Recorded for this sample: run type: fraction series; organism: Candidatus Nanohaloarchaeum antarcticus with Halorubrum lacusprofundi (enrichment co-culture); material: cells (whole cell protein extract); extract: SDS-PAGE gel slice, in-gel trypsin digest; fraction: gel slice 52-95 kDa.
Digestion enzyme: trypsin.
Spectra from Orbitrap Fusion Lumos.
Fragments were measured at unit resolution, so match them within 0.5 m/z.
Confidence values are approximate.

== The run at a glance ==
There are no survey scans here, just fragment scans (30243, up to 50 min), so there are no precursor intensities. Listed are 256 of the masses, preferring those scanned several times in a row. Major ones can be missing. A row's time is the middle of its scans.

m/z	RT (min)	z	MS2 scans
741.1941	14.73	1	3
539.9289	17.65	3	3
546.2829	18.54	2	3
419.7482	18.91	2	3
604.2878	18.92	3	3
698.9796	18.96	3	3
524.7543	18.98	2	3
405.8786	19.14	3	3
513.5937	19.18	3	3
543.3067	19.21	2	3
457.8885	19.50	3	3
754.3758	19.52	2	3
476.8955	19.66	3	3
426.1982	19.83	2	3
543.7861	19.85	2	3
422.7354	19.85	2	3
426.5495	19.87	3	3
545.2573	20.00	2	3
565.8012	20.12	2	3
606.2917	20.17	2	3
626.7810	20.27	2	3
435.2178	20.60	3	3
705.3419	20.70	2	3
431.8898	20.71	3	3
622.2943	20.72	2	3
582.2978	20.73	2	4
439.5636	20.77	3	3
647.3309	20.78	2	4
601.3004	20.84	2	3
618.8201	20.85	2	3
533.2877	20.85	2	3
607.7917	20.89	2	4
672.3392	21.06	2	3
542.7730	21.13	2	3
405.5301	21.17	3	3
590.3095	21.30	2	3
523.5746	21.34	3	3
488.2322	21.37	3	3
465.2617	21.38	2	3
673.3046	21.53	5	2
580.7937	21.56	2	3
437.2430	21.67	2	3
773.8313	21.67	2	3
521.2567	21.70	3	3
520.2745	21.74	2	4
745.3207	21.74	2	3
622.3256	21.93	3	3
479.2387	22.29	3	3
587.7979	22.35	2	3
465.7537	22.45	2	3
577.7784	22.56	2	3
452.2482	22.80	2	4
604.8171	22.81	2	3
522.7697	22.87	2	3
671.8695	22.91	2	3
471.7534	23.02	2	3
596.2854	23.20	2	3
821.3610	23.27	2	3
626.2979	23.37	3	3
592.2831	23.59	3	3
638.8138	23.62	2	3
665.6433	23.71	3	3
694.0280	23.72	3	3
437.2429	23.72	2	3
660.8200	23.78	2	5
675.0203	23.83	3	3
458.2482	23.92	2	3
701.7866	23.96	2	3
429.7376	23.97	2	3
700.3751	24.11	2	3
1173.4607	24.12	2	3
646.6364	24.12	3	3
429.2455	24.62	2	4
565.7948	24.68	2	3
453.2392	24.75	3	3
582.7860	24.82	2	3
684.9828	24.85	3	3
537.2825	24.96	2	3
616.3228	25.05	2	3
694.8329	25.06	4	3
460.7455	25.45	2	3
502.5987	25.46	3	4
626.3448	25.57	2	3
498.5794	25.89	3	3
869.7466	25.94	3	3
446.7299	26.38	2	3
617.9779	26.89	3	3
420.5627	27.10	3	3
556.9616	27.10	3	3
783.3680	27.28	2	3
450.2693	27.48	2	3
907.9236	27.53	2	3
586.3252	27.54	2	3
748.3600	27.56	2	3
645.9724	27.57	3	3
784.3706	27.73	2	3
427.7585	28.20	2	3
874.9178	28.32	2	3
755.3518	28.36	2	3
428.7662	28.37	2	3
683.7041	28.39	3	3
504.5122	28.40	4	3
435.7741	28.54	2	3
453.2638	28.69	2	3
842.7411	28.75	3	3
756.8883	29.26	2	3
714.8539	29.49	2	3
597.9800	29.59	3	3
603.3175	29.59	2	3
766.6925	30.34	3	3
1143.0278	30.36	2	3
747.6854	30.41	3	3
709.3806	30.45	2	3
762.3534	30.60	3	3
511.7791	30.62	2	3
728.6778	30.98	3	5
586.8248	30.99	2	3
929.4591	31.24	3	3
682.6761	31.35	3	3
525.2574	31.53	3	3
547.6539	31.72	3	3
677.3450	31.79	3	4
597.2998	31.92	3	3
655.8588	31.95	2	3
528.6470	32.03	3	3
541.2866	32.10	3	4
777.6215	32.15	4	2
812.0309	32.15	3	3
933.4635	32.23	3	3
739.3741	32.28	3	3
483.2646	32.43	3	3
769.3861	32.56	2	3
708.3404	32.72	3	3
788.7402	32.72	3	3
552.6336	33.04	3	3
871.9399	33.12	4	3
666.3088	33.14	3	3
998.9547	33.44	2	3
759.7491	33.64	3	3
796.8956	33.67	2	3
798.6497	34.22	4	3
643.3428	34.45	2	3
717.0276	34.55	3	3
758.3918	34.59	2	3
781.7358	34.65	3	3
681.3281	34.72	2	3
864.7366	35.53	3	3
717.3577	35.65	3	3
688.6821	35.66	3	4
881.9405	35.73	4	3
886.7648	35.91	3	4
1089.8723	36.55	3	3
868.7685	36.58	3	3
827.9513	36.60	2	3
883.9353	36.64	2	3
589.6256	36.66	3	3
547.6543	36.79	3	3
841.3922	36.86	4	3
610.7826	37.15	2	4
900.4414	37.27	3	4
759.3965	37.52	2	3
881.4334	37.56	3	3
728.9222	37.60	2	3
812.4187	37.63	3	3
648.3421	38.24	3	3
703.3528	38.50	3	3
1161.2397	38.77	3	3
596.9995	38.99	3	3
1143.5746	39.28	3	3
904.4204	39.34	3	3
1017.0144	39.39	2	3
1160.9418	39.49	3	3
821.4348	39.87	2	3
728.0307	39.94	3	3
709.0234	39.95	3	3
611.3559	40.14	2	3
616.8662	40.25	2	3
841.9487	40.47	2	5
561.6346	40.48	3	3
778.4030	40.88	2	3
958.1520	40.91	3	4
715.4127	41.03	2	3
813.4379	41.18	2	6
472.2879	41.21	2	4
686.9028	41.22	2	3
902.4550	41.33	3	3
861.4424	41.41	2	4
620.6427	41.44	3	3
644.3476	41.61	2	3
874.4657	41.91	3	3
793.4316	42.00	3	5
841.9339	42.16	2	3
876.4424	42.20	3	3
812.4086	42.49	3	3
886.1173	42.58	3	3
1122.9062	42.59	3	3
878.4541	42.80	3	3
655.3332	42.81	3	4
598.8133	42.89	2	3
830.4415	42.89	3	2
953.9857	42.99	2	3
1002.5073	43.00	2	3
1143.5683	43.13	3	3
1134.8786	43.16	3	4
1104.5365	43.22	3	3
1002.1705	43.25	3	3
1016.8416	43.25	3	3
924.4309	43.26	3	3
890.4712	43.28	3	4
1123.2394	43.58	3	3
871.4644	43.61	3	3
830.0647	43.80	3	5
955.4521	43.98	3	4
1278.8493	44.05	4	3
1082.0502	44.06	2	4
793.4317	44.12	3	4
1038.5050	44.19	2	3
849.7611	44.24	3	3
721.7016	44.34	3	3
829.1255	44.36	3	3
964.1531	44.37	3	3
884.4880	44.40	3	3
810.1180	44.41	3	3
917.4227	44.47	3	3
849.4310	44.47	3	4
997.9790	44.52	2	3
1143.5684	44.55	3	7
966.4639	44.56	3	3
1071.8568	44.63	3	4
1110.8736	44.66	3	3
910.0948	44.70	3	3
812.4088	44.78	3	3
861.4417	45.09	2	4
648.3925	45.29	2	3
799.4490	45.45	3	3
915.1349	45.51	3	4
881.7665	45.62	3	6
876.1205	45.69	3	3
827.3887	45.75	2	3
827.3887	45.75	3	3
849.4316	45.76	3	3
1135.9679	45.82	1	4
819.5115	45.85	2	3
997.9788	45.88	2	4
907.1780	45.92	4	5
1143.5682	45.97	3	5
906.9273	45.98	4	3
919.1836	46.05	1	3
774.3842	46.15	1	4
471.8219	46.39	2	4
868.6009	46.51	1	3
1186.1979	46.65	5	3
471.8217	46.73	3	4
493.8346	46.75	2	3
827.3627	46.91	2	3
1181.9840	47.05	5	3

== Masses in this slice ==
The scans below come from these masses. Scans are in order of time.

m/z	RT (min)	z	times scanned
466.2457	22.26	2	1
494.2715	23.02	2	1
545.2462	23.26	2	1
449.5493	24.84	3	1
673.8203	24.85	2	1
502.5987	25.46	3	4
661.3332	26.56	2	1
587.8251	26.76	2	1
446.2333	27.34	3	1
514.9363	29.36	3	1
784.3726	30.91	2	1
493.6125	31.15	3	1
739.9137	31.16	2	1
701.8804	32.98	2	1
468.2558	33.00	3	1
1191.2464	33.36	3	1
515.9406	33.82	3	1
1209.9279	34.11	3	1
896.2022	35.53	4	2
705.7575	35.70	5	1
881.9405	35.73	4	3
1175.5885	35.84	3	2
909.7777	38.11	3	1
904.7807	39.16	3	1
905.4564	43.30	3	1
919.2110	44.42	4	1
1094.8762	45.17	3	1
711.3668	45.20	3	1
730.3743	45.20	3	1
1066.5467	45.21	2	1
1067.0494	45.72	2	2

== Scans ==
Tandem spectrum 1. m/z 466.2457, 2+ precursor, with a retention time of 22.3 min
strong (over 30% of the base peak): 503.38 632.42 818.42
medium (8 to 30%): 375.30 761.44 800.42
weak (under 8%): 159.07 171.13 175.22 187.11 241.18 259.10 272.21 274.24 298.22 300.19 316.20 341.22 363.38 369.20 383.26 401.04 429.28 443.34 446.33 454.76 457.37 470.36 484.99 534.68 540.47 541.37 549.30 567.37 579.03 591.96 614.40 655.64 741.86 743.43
Putative peptide: LGEEGATVR
Assignment confidence: 99%
Marked peaks:
- 175.22: y1 +R
- 274.24: y2 +V
- 375.30: y3 +T
- 446.33: y4 +A
- 503.38: y5 +G
- 632.42: y6 +E
- 761.44: y7 +E
- 818.42: y8 +G
- 171.13: b2 +LG
- 300.19: b3 +E
- 614.40: y6-18
- 743.43: y7-18
- 800.42: y8-18
- 272.21: a3
- 457.37: p-18^2

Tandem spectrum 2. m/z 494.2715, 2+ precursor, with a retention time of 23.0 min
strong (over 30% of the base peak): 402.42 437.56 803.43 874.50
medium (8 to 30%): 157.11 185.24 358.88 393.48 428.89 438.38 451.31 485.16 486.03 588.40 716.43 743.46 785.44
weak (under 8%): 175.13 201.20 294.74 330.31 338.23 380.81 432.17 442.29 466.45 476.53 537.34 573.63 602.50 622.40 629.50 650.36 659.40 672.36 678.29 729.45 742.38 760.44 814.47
Putative peptide: LASGAHLYR
Assignment confidence: 99%
Marked peaks:
- 175.13: y1 +R
- 338.23: y2 +Y
- 451.31: y3 +L
- 588.40: y4 +H
- 294.74: y4^2
- 659.40: y5 +A
- 330.31: y5^2
- 716.43: y6 +G
- 358.88: y6^2
- 803.43: y7 +S
- 402.42: y7^2
- 874.50: y8 +A
- 437.56: y8^2
- 185.24: b2 +LA
- 537.34: b6
- 650.36: b7 +L
- 393.48: y7-18^2
- 428.89: y8-18^2
- 622.40: a7
- 157.11: y1-18 or a2
- 785.44: y7-18 or a8
- 485.16: p-18^2

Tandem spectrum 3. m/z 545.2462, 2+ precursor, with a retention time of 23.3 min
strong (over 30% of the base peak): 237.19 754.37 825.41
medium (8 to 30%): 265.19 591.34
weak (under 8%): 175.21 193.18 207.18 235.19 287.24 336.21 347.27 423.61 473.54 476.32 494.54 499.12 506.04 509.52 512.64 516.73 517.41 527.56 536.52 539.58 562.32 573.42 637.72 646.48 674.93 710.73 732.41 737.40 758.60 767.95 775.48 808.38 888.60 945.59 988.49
Putative peptide: TYAYDETAR
Assignment confidence: 99%
Marked peaks:
- 175.21: y1 +R
- 347.27: y3 +TA
- 476.32: y4 +E
- 591.34: y5 +D
- 754.37: y6 +Y
- 825.41: y7 +A
- 988.49: y8 +Y
- 265.19: b2 +TY
- 336.21: b3 +A
- 237.19: a2
- 536.52: p-18^2

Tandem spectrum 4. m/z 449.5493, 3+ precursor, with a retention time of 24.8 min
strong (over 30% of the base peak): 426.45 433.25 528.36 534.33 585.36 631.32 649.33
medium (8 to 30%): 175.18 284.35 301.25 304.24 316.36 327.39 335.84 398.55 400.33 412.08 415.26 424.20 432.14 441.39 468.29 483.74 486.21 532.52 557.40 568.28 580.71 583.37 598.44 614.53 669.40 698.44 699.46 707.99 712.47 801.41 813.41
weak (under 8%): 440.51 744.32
Putative peptide: YHVQGLDTEER
Assignment confidence: 99%
Marked peaks:
- 175.18: y1 +R
- 304.24: y2 +E
- 433.25: y3 +E
- 534.33: y4 +T
- 649.33: y5 +D
- 301.25: b2 +YH
- 400.33: b3 +V
- 528.36: b4 +Q
- 585.36: b5 +G
- 698.44: b6 +L
- 813.41: b7 +D
- 415.26: y3-18
- 316.36: y5-18^2
- 744.32: y6-18
- 801.41: y7-18
- 583.37: y10-18^2
- 284.35: b5-18^2

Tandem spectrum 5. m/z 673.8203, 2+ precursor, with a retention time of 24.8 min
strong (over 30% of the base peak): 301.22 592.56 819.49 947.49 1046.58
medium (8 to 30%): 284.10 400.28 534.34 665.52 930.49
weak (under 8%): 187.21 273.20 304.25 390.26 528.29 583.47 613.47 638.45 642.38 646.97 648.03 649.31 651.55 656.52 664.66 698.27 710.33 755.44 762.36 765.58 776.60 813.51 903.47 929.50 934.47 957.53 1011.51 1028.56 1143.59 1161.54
The same neutral mass as scan 4, in a different charge state and at about the same time. Recurring here: that scan's b2, b3, b4, b7, y2, y4 and y5.
Putative peptide: YHVQGLDTEER
Assignment confidence: 99%
Marked peaks:
- 304.25: y2 +ER
- 534.34: y4 +TE
- 649.31: y5 +D
- 762.36: y6 +L
- 819.49: y7 +G
- 947.49: y8 +Q
- 1046.58: y9 +V
- 592.56: y10^2 +H
- 301.22: b2 +YH
- 400.28: b3 +V
- 528.29: b4 +Q
- 813.51: b7 +GLD
- 929.50: y8-18
- 930.49: y8-17
- 1028.56: y9-18
- 273.20: a2
- 284.10: b2-17 or b5-18^2

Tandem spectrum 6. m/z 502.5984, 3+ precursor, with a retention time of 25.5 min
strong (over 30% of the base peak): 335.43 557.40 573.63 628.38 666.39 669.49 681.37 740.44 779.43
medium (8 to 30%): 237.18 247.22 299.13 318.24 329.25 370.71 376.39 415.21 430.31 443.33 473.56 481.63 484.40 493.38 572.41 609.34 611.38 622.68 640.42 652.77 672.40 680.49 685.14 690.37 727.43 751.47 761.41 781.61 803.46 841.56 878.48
Putative peptide: no confident match

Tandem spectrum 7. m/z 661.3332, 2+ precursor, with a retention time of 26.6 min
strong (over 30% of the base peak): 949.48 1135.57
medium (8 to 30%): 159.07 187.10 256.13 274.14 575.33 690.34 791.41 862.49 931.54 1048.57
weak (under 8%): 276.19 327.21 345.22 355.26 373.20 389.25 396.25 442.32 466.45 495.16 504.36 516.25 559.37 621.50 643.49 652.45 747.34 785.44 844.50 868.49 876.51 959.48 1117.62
Putative peptide: SVSVSATDADITR
Assignment confidence: 99%
Marked peaks:
- 276.19: y2 +TR
- 389.25: y3 +I
- 504.36: y4 +D
- 575.33: y5 +A
- 690.34: y6 +D
- 791.41: y7 +T
- 396.25: y7^2
- 862.49: y8 +A
- 949.48: y9 +S
- 1048.57: y10 +V
- 1135.57: y11 +S
- 187.10: b2 +SV
- 274.14: b3 +S
- 373.20: b4 +V
- 747.34: b8
- 844.50: y8-18
- 931.54: y9-18
- 466.45: y9-18^2
- 1117.62: y11-18
- 559.37: y11-18^2
- 256.13: b3-18
- 355.26: b4-18
- 159.07: a2

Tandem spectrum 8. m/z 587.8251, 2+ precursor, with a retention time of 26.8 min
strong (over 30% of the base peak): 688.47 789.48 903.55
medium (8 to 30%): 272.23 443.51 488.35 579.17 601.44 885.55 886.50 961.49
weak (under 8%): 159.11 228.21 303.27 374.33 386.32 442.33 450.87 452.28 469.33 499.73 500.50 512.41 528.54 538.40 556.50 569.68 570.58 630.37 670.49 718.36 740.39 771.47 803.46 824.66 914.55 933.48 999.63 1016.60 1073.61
Putative peptide: TGINTSLNAGVK
Assignment confidence: 99%
Marked peaks:
- 303.27: y3 +GVK
- 374.33: y4 +A
- 488.35: y5 +N
- 601.44: y6 +L
- 688.47: y7 +S
- 789.48: y8 +T
- 903.55: y9 +N
- 452.28: y9^2
- 1016.60: y10 +I
- 1073.61: y11 +G
- 159.11: b2 +TG
- 272.23: b3 +I
- 386.32: b4 +N
- 228.21: y2-18
- 771.47: y8-18
- 885.55: y9-18
- 886.50: y9-17
- 443.51: y9-18^2
- 999.63: y10-17
- 469.33: b5-18
- 579.17: p-18^2

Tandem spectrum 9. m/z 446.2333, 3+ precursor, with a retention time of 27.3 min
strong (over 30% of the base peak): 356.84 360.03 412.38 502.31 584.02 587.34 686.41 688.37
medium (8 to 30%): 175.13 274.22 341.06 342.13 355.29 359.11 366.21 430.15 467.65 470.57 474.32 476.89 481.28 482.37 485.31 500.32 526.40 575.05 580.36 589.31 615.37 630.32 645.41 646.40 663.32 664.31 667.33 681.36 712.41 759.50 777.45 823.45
Putative peptide: GLDVEHVSPEVR
Assignment confidence: 99%
Marked peaks:
- 175.13: y1 +R
- 274.22: y2 +V
- 500.32: y4 +PE
- 587.34: y5 +S
- 686.41: y6 +V
- 823.45: y7 +H
- 412.38: y7^2
- 476.89: y8^2 +E
- 526.40: y9^2 +V
- 584.02: y10^2 +D

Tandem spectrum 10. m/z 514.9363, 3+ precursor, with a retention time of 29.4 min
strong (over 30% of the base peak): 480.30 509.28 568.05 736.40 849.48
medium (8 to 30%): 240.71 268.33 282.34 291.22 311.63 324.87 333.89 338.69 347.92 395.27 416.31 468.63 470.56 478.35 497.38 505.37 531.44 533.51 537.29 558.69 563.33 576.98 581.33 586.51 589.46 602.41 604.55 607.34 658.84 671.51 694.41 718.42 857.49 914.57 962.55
Putative peptide: DRAHTIIEESMLK
Assignment confidence: 99%
Marked peaks:
- 478.35: y4
- 607.34: y5 +E
- 736.40: y6 +E
- 849.48: y7 +I
- 962.55: y8 +I
- 480.30: b4
- 240.71: b4^2
- 581.33: b5 +T
- 291.22: b5^2
- 694.41: b6 +I
- 347.92: b6^2
- 533.51: b9^2 +IEE
- 576.98: b10^2 +S
- 718.42: y6-18
- 416.31: y7-18^2
- 563.33: b5-18
- 338.69: b6-18^2
- 568.05: b10-18^2
- 509.28: p-18^3

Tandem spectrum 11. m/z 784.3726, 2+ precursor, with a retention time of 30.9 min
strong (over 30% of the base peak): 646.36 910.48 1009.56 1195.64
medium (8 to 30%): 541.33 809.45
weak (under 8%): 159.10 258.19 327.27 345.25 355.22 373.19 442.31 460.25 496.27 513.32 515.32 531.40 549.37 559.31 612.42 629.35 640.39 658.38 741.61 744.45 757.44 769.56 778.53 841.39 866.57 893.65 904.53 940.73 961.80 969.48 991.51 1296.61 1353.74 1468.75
Putative peptide: VDGTWVTYPGSTER
Assignment confidence: 99%
Marked peaks:
- 549.37: y5
- 646.36: y6 +P
- 809.45: y7 +Y
- 910.48: y8 +T
- 1009.56: y9 +V
- 1195.64: y10 +W
- 1296.61: y11 +T
- 1353.74: y12 +G
- 1468.75: y13 +D
- 373.19: b4
- 559.31: b5 +W
- 658.38: b6 +V
- 629.35: y6-17
- 496.27: y9-18^2
- 355.22: b4-18
- 541.33: b5-18
- 640.39: b6-18
- 904.53: b8-18
- 345.25: a4
- 159.10: Imm-W

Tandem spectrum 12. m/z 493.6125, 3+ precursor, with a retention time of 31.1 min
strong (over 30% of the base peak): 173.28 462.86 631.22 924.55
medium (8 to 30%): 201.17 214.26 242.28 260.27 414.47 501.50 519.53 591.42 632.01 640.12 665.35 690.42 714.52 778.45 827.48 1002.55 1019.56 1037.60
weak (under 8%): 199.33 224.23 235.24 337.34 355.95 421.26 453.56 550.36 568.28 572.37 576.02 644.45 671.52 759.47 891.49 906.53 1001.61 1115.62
Putative peptide: TVQIIPHVTDDIK
Assignment confidence: 99%
Marked peaks:
- 260.27: y2 +IK
- 591.42: y5 +TDD
- 690.42: y6 +V
- 827.48: y7 +H
- 414.47: y7^2
- 924.55: y8 +P
- 462.86: y8^2
- 1037.60: y9 +I
- 519.53: y9^2
- 576.02: y10^2 +I
- 640.12: y11^2 +Q
- 201.17: b2 +TV
- 242.28: y2-18
- 906.53: y8-18
- 1019.56: y9-18
- 173.28: a2

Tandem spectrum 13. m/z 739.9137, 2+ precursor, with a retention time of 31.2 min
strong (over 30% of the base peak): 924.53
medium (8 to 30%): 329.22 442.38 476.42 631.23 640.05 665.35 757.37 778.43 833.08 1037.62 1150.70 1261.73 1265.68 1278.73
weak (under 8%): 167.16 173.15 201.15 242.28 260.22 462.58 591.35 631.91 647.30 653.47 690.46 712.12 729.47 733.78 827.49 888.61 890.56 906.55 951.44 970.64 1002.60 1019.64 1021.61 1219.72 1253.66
The same neutral mass as scan 12, in a different charge state and at about the same time. Recurring here: that scan's b2, y2, y5, y6, y7, y8, y9 and y11^2.
Putative peptide: TVQIIPHVTDDIK
Assignment confidence: 99%
Marked peaks:
- 260.22: y2 +IK
- 591.35: y5 +TDD
- 690.46: y6 +V
- 827.49: y7 +H
- 924.53: y8 +P
- 1037.62: y9 +I
- 1150.70: y10 +I
- 1278.73: y11 +Q
- 640.05: y11^2
- 201.15: b2 +TV
- 329.22: b3 +Q
- 442.38: b4 +I
- 888.61: b8
- 1219.72: b11 +TDD
- 242.28: y2-18
- 906.55: y8-18
- 1019.64: y9-18
- 1261.73: y11-17
- 173.15: a2

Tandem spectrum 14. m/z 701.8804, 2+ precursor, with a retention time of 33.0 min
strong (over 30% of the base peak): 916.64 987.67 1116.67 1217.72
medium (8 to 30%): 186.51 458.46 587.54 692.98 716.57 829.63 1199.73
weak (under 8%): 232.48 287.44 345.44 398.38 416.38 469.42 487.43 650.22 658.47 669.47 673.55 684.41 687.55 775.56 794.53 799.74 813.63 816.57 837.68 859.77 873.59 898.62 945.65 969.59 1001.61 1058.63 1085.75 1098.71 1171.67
Putative peptide: GKTEASLEELLGR
Assignment confidence: 99%
Marked peaks:
- 232.48: y2 +GR
- 345.44: y3 +L
- 458.46: y4 +L
- 587.54: y5 +E
- 716.57: y6 +E
- 829.63: y7 +L
- 916.64: y8 +S
- 987.67: y9 +A
- 1116.67: y10 +E
- 1217.72: y11 +T
- 673.55: y12^2 +K
- 186.51: b2 +GK
- 287.44: b3 +T
- 416.38: b4 +E
- 487.43: b5 +A
- 687.55: b7 +SL
- 816.57: b8 +E
- 945.65: b9 +E
- 1058.63: b10 +L
- 1171.67: b11 +L
- 898.62: y8-18
- 969.59: y9-18
- 1098.71: y10-18
- 1199.73: y11-18
- 398.38: b4-18
- 469.42: b5-18
- 669.47: b7-18
- 692.98: p-18^2

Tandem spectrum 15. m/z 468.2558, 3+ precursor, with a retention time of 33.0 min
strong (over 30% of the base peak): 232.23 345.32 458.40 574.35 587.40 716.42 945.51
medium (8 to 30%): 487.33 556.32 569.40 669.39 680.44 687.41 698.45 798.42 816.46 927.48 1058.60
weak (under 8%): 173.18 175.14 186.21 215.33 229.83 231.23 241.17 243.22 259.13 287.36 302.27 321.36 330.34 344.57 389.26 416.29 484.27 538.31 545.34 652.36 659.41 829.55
The same neutral mass as scan 14, at another charge and at about the same time. Recurring here: scan 14's b9, b10, y2, y3, y4, y5, y6 and y7.
Putative peptide: GKTEASLEELLGR
Assignment confidence: 99%
Marked peaks:
- 175.14: y1 +R
- 232.23: y2 +G
- 345.32: y3 +L
- 173.18: y3^2
- 458.40: y4 +L
- 229.83: y4^2
- 587.40: y5 +E
- 716.42: y6 +E
- 829.55: y7 +L
- 186.21: b2 +GK
- 287.36: b3 +T
- 416.29: b4 +E
- 487.33: b5 +A
- 574.35: b6 +S
- 687.41: b7 +L
- 816.46: b8 +E
- 945.51: b9 +E
- 1058.60: b10 +L
- 569.40: y5-18
- 698.45: y6-18
- 556.32: b6-18
- 669.39: b7-18
- 798.42: b8-18
- 927.48: b9-18

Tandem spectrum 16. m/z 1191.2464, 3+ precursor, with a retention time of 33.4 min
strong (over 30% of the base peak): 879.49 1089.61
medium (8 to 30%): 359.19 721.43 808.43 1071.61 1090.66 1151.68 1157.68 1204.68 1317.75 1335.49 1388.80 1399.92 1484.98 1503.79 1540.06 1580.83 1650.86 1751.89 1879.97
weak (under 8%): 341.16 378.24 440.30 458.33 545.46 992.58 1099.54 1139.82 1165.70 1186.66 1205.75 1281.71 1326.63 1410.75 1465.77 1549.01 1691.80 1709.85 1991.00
Putative peptide: TSTSVQGLEGSDTLKGTSATFN[Deamidated]ALDPIASGNTASGSK
Assignment confidence: 85%
Marked peaks:
- 378.24: y4
- 721.43: y8
- 808.43: y9 +S
- 879.49: y10 +A
- 440.30: y10^2
- 992.58: y11 +I
- 1089.61: y12 +P
- 545.46: y12^2
- 1204.68: y13 +D
- 1317.75: y14 +L
- 1388.80: y15 +A
- 1503.79: y16 +N[Deamidated]
- 1650.86: y17 +F
- 1751.89: y18 +T
- 1335.49: y28^2
- 1399.92: y29^2 +E
- 1484.98: y31^2 +GL
- 1549.01: y32^2 +Q
- 1157.68: y36^3
- 1071.61: y12-18
- 1186.66: y13-18
- 1540.06: y32-18^2
- 1151.68: y36-18^3
- 359.19: b4-18
- 458.33: b5-18
- 1281.71: b26-18^2
- 1090.66: y12 isotope

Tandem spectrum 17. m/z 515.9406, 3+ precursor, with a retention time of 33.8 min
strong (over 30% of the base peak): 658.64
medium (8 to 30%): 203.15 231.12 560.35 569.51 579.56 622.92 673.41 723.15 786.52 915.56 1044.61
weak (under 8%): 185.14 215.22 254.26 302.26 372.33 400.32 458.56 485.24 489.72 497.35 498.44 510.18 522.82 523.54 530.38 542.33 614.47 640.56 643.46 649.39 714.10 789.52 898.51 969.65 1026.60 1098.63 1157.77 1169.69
Putative peptide: TEASLEELLGRAEK
Assignment confidence: 99%
Marked peaks:
- 560.35: y5
- 673.41: y6 +L
- 786.52: y7 +L
- 915.56: y8 +E
- 458.56: y8^2
- 1044.61: y9 +E
- 1157.77: y10 +L
- 579.56: y10^2
- 622.92: y11^2 +S
- 658.64: y12^2 +A
- 723.15: y13^2 +E
- 231.12: b2 +TE
- 302.26: b3 +A
- 898.51: y8-17
- 649.39: y12-18^2
- 714.10: y13-18^2
- 203.15: a2
- 510.18: p-18^3

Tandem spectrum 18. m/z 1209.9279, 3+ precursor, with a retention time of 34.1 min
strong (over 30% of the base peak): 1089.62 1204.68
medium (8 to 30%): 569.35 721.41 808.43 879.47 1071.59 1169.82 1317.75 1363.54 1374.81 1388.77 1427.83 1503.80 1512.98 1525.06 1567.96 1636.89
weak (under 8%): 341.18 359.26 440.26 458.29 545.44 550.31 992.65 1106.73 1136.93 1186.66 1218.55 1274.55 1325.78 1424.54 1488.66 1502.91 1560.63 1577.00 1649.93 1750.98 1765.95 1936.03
Putative peptide: TSTSVQGLEGSD[Carbamidomethyl]TLKGTSATFNALDPIASGNTASGSK
Assignment confidence: 20%
Alternative assignments: TSTSVQGLE[Carbamidomethyl]GSDTLKGTSATFNALDPIASGNTASGSK, 10%; TSTSVQGLEGSDTLK[Carbamidomethyl]GTSATFNALDPIASGNTASGSK, 5%
Same sequence; the site is what is uncertain.
Marked peaks under the best match:
- 550.31: y6
- 721.41: y8 +GN
- 808.43: y9 +S
- 879.47: y10 +A
- 440.26: y10^2
- 992.65: y11 +I
- 1089.62: y12 +P
- 545.44: y12^2
- 1204.68: y13 +D
- 1317.75: y14 +L
- 1388.77: y15 +A
- 1502.91: y16 +N
- 1649.93: y17 +F
- 1750.98: y18 +T
- 1363.54: y28^2
- 1427.83: y29^2 +E
- 1512.98: y31^2 +GL
- 1577.00: y32^2 +Q
- 1071.59: y12-18
- 1186.66: y13-18
- 1325.78: y27-18^2
- 1503.80: y31-18^2
- 1567.96: y32-18^2
- 359.26: b4-18
- 458.29: b5-18

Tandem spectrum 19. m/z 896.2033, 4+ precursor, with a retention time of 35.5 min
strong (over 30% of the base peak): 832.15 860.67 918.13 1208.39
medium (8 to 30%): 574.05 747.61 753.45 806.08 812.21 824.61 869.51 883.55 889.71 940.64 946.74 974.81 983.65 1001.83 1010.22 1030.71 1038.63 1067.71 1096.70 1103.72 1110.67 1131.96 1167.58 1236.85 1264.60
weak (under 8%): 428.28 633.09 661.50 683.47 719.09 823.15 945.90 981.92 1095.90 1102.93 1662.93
Putative peptide: none found

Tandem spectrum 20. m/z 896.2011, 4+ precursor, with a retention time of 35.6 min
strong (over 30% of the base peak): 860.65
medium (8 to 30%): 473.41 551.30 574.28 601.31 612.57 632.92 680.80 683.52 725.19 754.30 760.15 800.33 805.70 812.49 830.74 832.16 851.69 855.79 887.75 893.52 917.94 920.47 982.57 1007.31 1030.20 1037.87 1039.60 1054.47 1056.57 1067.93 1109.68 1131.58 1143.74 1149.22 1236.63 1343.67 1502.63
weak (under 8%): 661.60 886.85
Putative peptide: ALGEIGAAEAVQPLADQLDPEGD[Carbamidomethyl]TEDLVRPHAAR
Assignment confidence: 10%
Alternative assignments: ALGEIGAAEAVQPLADQLDPE[Carbamidomethyl]GDTEDLVRPHAAR, 10%; ALGEIGAAEAVQPLADQLDPEGDTED[Carbamidomethyl]LVRPHAAR, 5%
Same sequence; the site is what is uncertain.
Marked peaks under the best match:
- 551.30: y5
- 632.92: y11^2
- 860.65: y15^2
- 1131.58: y20^2
- 1236.63: y22^2 +PL
- 612.57: b7
- 683.52: b8 +A
- 812.49: b9 +E
- 982.57: b11 +AV

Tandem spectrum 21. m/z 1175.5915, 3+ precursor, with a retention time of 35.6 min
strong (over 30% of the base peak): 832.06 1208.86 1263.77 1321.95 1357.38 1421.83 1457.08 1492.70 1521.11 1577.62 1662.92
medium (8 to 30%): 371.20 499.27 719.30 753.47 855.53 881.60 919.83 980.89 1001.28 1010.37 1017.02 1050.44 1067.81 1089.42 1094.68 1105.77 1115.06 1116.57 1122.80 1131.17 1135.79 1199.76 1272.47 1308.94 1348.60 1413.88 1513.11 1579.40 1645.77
Putative peptide: ALGEIGAAEAVQPLADQLDPEGDTEDLVRPHAAR
Assignment confidence: 90%
Marked peaks:
- 919.83: y8
- 719.30: y13^2
- 1662.92: y15 +PE
- 832.06: y15^2
- 1010.37: y18^2 +QLD
- 1067.81: y19^2 +D
- 1272.47: y23^2
- 1321.95: y24^2 +V
- 881.60: y24^3
- 1357.38: y25^2 +A
- 1421.83: y26^2 +E
- 1457.08: y27^2 +A
- 1492.70: y28^2 +A
- 1521.11: y29^2 +G
- 1577.62: y30^2 +I
- 371.20: b4
- 980.89: b20^2
- 1131.17: b23^2 +EGD
- 1645.77: y15-17
- 1001.28: y18-18^2
- 855.53: a10

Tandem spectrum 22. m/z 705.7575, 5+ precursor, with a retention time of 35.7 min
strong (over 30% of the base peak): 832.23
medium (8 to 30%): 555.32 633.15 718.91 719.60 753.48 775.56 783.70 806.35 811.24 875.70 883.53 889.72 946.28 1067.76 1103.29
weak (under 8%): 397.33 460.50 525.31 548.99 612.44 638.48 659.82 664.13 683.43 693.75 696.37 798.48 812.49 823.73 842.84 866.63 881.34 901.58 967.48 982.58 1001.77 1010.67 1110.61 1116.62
The same neutral mass as scan 21, in a different charge state and at about the same time. Shared peaks include that scan's y13^2, y15^2 and y19^2.
Putative peptide: ALGEIGAAEAVQPLADQLDPEGDTEDLVRPHAAR
Assignment confidence: 90%
Marked peaks:
- 806.35: y7
- 460.50: y8^2 +L
- 633.15: y11^2 +TED
- 718.91: y13^2 +GD
- 783.70: y14^2 +E
- 832.23: y15^2 +P
- 889.72: y16^2 +D
- 946.28: y17^2 +L
- 1067.76: y19^2 +DQ
- 1103.29: y20^2 +A
- 612.44: b7
- 683.43: b8 +A
- 812.49: b9 +E
- 883.53: b10 +A
- 982.58: b11 +V
- 1110.61: b12 +Q
- 901.58: y8-18
- 875.70: y24-18^3

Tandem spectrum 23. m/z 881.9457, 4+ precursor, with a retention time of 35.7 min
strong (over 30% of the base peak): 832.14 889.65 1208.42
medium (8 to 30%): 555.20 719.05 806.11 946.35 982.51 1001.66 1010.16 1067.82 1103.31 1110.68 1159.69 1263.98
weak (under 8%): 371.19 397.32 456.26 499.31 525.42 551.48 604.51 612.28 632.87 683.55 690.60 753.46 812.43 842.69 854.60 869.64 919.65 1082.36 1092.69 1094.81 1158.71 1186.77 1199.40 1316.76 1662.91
The same neutral mass as scan 21, in a different charge state and at about the same time. Recurring here: scan 21's b4, y8, y13^2, y15, y15^2, y18^2 and y19^2.
Putative peptide: ALGEIGAAEAVQPLADQLDPEGDTEDLVRPHAAR
Assignment confidence: 99%
Marked peaks:
- 551.48: y5
- 919.65: y8 +LVR
- 632.87: y11^2 +TED
- 719.05: y13^2 +GD
- 1662.91: y15 +PE
- 832.14: y15^2
- 889.65: y16^2 +D
- 946.35: y17^2 +L
- 1010.16: y18^2 +Q
- 1067.82: y19^2 +D
- 1103.31: y20^2 +A
- 1159.69: y21^2 +L
- 1208.42: y22^2 +P
- 806.11: y22^3
- 371.19: b4
- 612.28: b7 +IGA
- 683.55: b8 +A
- 812.43: b9 +E
- 982.51: b11 +AV
- 1110.68: b12 +Q
- 1092.69: b12-18
- 456.26: a5

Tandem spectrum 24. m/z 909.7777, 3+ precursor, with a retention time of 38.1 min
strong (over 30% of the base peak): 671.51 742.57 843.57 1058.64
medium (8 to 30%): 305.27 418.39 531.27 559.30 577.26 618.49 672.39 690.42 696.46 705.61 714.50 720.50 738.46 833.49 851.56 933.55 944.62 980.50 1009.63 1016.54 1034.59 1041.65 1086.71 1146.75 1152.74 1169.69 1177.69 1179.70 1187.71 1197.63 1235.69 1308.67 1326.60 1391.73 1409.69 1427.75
Putative peptide: EM[Oxidation]NWIKDTYETLENTTAPGVITGK
Assignment confidence: 98%
Marked peaks:
- 305.27: y3 +TGK
- 418.39: y4 +I
- 671.51: y7 +PGV
- 742.57: y8 +A
- 843.57: y9 +T
- 944.62: y10 +T
- 1058.64: y11 +N
- 1187.71: y12 +E
- 577.26: b4
- 690.42: b5 +I
- 933.55: b7 +KD
- 1034.59: b8 +T
- 1197.63: b9 +Y
- 1326.60: b10 +E
- 1427.75: b11 +T
- 714.50: b11^2
- 1041.65: y11-17
- 559.30: b4-18
- 1016.54: b8-18
- 1308.67: b10-18
- 1409.69: b11-18
- 1146.75: b20-18^2

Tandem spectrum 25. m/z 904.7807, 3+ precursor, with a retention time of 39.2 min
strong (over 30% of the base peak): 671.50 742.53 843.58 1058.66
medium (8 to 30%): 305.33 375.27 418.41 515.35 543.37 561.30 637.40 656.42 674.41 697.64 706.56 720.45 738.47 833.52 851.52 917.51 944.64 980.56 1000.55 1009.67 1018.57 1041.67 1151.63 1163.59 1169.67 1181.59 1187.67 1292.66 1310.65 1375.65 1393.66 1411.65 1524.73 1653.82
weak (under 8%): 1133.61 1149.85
Putative peptide: EMNWIKDTYETLENTTAPGVITGK via the M+1 peak
Assignment confidence: 99%
Marked peaks:
- 305.33: y3 +TGK
- 418.41: y4 +I
- 671.50: y7 +PGV
- 742.53: y8 +A
- 843.58: y9 +T
- 944.64: y10 +T
- 1058.66: y11 +N
- 1187.67: y12 +E
- 375.27: b3 +EMN
- 561.30: b4 +W
- 674.41: b5 +I
- 917.51: b7 +KD
- 1018.57: b8 +T
- 1181.59: b9 +Y
- 1310.65: b10 +E
- 1411.65: b11 +T
- 706.56: b11^2
- 1524.73: b12 +L
- 1653.82: b13 +E
- 1041.67: y11-17
- 543.37: b4-18
- 1000.55: b8-18
- 1163.59: b9-18
- 1292.66: b10-18
- 1393.66: b11-18

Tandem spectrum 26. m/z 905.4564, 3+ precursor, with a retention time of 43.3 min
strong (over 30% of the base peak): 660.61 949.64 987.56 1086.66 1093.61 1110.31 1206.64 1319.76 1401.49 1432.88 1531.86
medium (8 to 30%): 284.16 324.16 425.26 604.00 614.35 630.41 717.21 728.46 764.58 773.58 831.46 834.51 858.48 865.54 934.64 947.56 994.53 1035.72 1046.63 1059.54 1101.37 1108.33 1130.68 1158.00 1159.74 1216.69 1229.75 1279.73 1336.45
Putative peptide: GDTVLQAGDHVILLVESDSVGAITSM[Oxidation]A
Assignment confidence: 90%
Marked peaks:
- 324.16: y3 +SM[Oxidation]A
- 425.26: y4 +T
- 614.35: b6
- 994.53: b10
- 1093.61: b11 +V
- 1206.64: b12 +I
- 604.00: b12^2
- 1319.76: b13 +L
- 660.61: b13^2
- 1432.88: b14 +L
- 717.21: b14^2
- 1531.86: b15 +V
- 834.51: y9-18
- 865.54: b17-18^2

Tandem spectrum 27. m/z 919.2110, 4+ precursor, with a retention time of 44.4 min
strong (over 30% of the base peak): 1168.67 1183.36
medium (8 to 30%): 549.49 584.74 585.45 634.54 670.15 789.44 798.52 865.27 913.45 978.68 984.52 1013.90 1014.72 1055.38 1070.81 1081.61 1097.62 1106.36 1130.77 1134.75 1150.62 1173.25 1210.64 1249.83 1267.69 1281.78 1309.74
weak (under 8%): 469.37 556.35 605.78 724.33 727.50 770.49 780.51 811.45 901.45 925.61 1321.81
Putative peptide: WVTQRVPVDEVPGAIANLIDSFAAERDEGESFR
Assignment confidence: 90%
Marked peaks:
- 724.33: y6
- 978.68: y17^2
- 1013.90: y18^2 +A
- 1070.81: y19^2 +I
- 1106.36: y20^2 +A
- 1134.75: y21^2 +G
- 1183.36: y22^2 +P
- 789.44: y22^3
- 770.49: b6
- 1081.61: b9 +PVD
- 1210.64: b10 +E
- 605.78: b10^2
- 1309.74: b11 +V
- 984.52: b27^3
- 1281.78: a11
- 865.27: y24^3 or y15^2

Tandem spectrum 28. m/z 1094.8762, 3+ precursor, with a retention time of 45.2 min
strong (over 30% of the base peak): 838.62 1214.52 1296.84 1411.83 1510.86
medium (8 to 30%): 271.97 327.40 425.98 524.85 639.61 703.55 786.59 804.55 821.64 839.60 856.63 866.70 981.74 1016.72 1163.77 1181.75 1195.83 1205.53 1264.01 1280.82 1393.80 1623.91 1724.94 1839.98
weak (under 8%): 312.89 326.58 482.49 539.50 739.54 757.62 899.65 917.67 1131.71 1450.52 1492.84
Putative peptide: QAALDGSNVPVEVYDTLVDTVDDNLDVLHR
Assignment confidence: 99%
Marked peaks:
- 639.61: y5
- 866.70: y7 +NL
- 981.74: y8 +D
- 1195.83: y10 +VD
- 1296.84: y11 +T
- 1411.83: y12 +D
- 1510.86: y13 +V
- 1623.91: y14 +L
- 1724.94: y15 +T
- 1839.98: y16 +D
- 1214.52: y21^2
- 1264.01: y22^2 +V
- 1450.52: y26^2
- 757.62: b8
- 856.63: b9 +V
- 1181.75: b12 +PVE
- 1280.82: b13 +V
- 1393.80: y12-18
- 1492.84: y13-18
- 1205.53: y21-18^2
- 482.49: b5-17
- 539.50: b6-17
- 739.54: b8-18
- 838.62: b9-18
- 1163.77: b12-18
- 821.64: b16-18^2

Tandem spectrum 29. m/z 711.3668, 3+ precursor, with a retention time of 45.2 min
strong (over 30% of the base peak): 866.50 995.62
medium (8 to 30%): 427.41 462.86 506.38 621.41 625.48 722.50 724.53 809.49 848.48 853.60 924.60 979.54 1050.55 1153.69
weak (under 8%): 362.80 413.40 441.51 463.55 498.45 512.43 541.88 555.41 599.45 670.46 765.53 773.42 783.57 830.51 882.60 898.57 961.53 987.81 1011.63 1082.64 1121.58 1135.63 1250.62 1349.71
Putative peptide: ASPPFVALVEAALGSTDTTER
Assignment confidence: 99%
Marked peaks:
- 621.41: y5
- 722.50: y6 +T
- 809.49: y7 +S
- 866.50: y8 +G
- 979.54: y9 +L
- 1050.55: y10 +A
- 1121.58: y11 +A
- 1250.62: y12 +E
- 1349.71: y13 +V
- 987.81: y19^2
- 599.45: b6
- 670.46: b7 +A
- 783.57: b8 +L
- 882.60: b9 +V
- 1011.63: b10 +E
- 1082.64: b11 +A
- 541.88: b11^2
- 1153.69: b12 +A
- 848.48: y8-18
- 961.53: y9-18
- 765.53: b8-18
- 1135.63: b12-18
- 506.38: y4 or b10^2

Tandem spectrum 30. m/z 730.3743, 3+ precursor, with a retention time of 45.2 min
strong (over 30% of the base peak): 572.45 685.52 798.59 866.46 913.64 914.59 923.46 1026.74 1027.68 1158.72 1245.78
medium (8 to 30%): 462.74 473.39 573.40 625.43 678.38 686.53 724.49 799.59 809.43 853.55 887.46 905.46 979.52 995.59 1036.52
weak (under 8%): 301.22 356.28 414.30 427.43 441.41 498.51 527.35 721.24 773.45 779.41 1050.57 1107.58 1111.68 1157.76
Putative peptide: ASPPFVALVEAALGSTDTTE[Carbamidomethyl]R
Assignment confidence: 20%
Alternative assignments: ASPPFVALVEAALGSTD[Carbamidomethyl]TTER, 15%
Same sequence; the site is what is uncertain.
Marked peaks under the best match:
- 678.38: y5
- 779.41: y6 +T
- 866.46: y7 +S
- 923.46: y8 +G
- 1036.52: y9 +L
- 1107.58: y10 +A
- 905.46: y8-18
- 1050.57: y20-18^2
- 724.49: p-18^3

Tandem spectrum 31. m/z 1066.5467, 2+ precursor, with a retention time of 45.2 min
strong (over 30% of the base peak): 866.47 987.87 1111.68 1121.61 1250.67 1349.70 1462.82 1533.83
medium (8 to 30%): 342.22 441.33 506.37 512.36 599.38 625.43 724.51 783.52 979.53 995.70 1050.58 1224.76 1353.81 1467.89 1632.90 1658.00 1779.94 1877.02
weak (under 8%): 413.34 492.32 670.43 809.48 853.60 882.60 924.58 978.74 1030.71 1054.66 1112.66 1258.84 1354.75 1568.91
Same neutral mass as scan 29, at another charge and at about the same time. Recurring here: scan 29's y7, y8, y9, y10, y11, y12, y13 and y19^2.
Putative peptide: ASPPFVALVEAALGSTDTTER
Assignment confidence: 99%
Marked peaks:
- 506.37: y4
- 809.48: y7 +STD
- 866.47: y8 +G
- 979.53: y9 +L
- 1050.58: y10 +A
- 1121.61: y11 +A
- 1250.67: y12 +E
- 1349.70: y13 +V
- 1462.82: y14 +L
- 1533.83: y15 +A
- 1632.90: y16 +V
- 1779.94: y17 +F
- 1877.02: y18 +P
- 987.87: y19^2 +P
- 599.38: b6
- 670.43: b7 +A
- 783.52: b8 +L
- 882.60: b9 +V
- 978.74: y19-18^2
- 1054.66: a11

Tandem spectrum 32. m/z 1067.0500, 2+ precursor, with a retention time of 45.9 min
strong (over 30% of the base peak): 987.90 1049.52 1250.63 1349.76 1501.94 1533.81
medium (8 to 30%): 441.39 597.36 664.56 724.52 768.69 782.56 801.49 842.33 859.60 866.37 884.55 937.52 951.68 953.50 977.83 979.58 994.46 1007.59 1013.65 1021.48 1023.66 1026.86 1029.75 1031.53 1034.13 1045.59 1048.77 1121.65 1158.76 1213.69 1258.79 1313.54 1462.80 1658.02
Putative peptide: ASPPFVALVEAALGSTDTTER via the M+1 peak
Assignment confidence: 90%
Marked peaks:
- 866.37: y8
- 979.58: y9 +L
- 1121.65: y11 +AA
- 1250.63: y12 +E
- 1349.76: y13 +V
- 1462.80: y14 +L
- 1533.81: y15 +A
- 987.90: y19^2

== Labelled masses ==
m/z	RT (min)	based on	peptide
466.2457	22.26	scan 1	LGEEGATVR
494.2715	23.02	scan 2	LASGAHLYR
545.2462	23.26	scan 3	TYAYDETAR
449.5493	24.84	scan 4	YHVQGLDTEER
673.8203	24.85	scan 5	YHVQGLDTEER
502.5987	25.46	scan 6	no label
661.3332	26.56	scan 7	SVSVSATDADITR
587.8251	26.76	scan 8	TGINTSLNAGVK
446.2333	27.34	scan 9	GLDVEHVSPEVR
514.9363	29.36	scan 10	DRAHTIIEESMLK
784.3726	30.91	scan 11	VDGTWVTYPGSTER
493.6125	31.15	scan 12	TVQIIPHVTDDIK
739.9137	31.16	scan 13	TVQIIPHVTDDIK
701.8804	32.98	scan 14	GKTEASLEELLGR
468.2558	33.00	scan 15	GKTEASLEELLGR
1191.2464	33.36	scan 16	TSTSVQGLEGSDTLKGTSATFN[Deamidated]ALDPIASGNTASGSK
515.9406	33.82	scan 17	TEASLEELLGRAEK
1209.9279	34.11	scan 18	TSTSVQGLEGSD[Carbamidomethyl]TLKGTSATFNALDPIASGNTASGSK (only a guess)
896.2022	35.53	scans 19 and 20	ALGEIGAAEAVQPLADQLDPEGD[Carbamidomethyl]TEDLVRPHAAR (only a guess)
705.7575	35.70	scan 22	ALGEIGAAEAVQPLADQLDPEGDTEDLVRPHAAR
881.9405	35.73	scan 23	ALGEIGAAEAVQPLADQLDPEGDTEDLVRPHAAR
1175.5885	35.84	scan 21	ALGEIGAAEAVQPLADQLDPEGDTEDLVRPHAAR
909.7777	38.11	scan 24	EM[Oxidation]NWIKDTYETLENTTAPGVITGK
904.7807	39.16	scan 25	EMNWIKDTYETLENTTAPGVITGK via the M+1 peak
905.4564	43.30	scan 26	GDTVLQAGDHVILLVESDSVGAITSM[Oxidation]A
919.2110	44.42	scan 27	WVTQRVPVDEVPGAIANLIDSFAAERDEGESFR
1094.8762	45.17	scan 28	QAALDGSNVPVEVYDTLVDTVDDNLDVLHR
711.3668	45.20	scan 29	ASPPFVALVEAALGSTDTTER
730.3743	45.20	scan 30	ASPPFVALVEAALGSTDTTE[Carbamidomethyl]R (only a guess)
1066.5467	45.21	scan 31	ASPPFVALVEAALGSTDTTER
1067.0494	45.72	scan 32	ASPPFVALVEAALGSTDTTER via the M+1 peak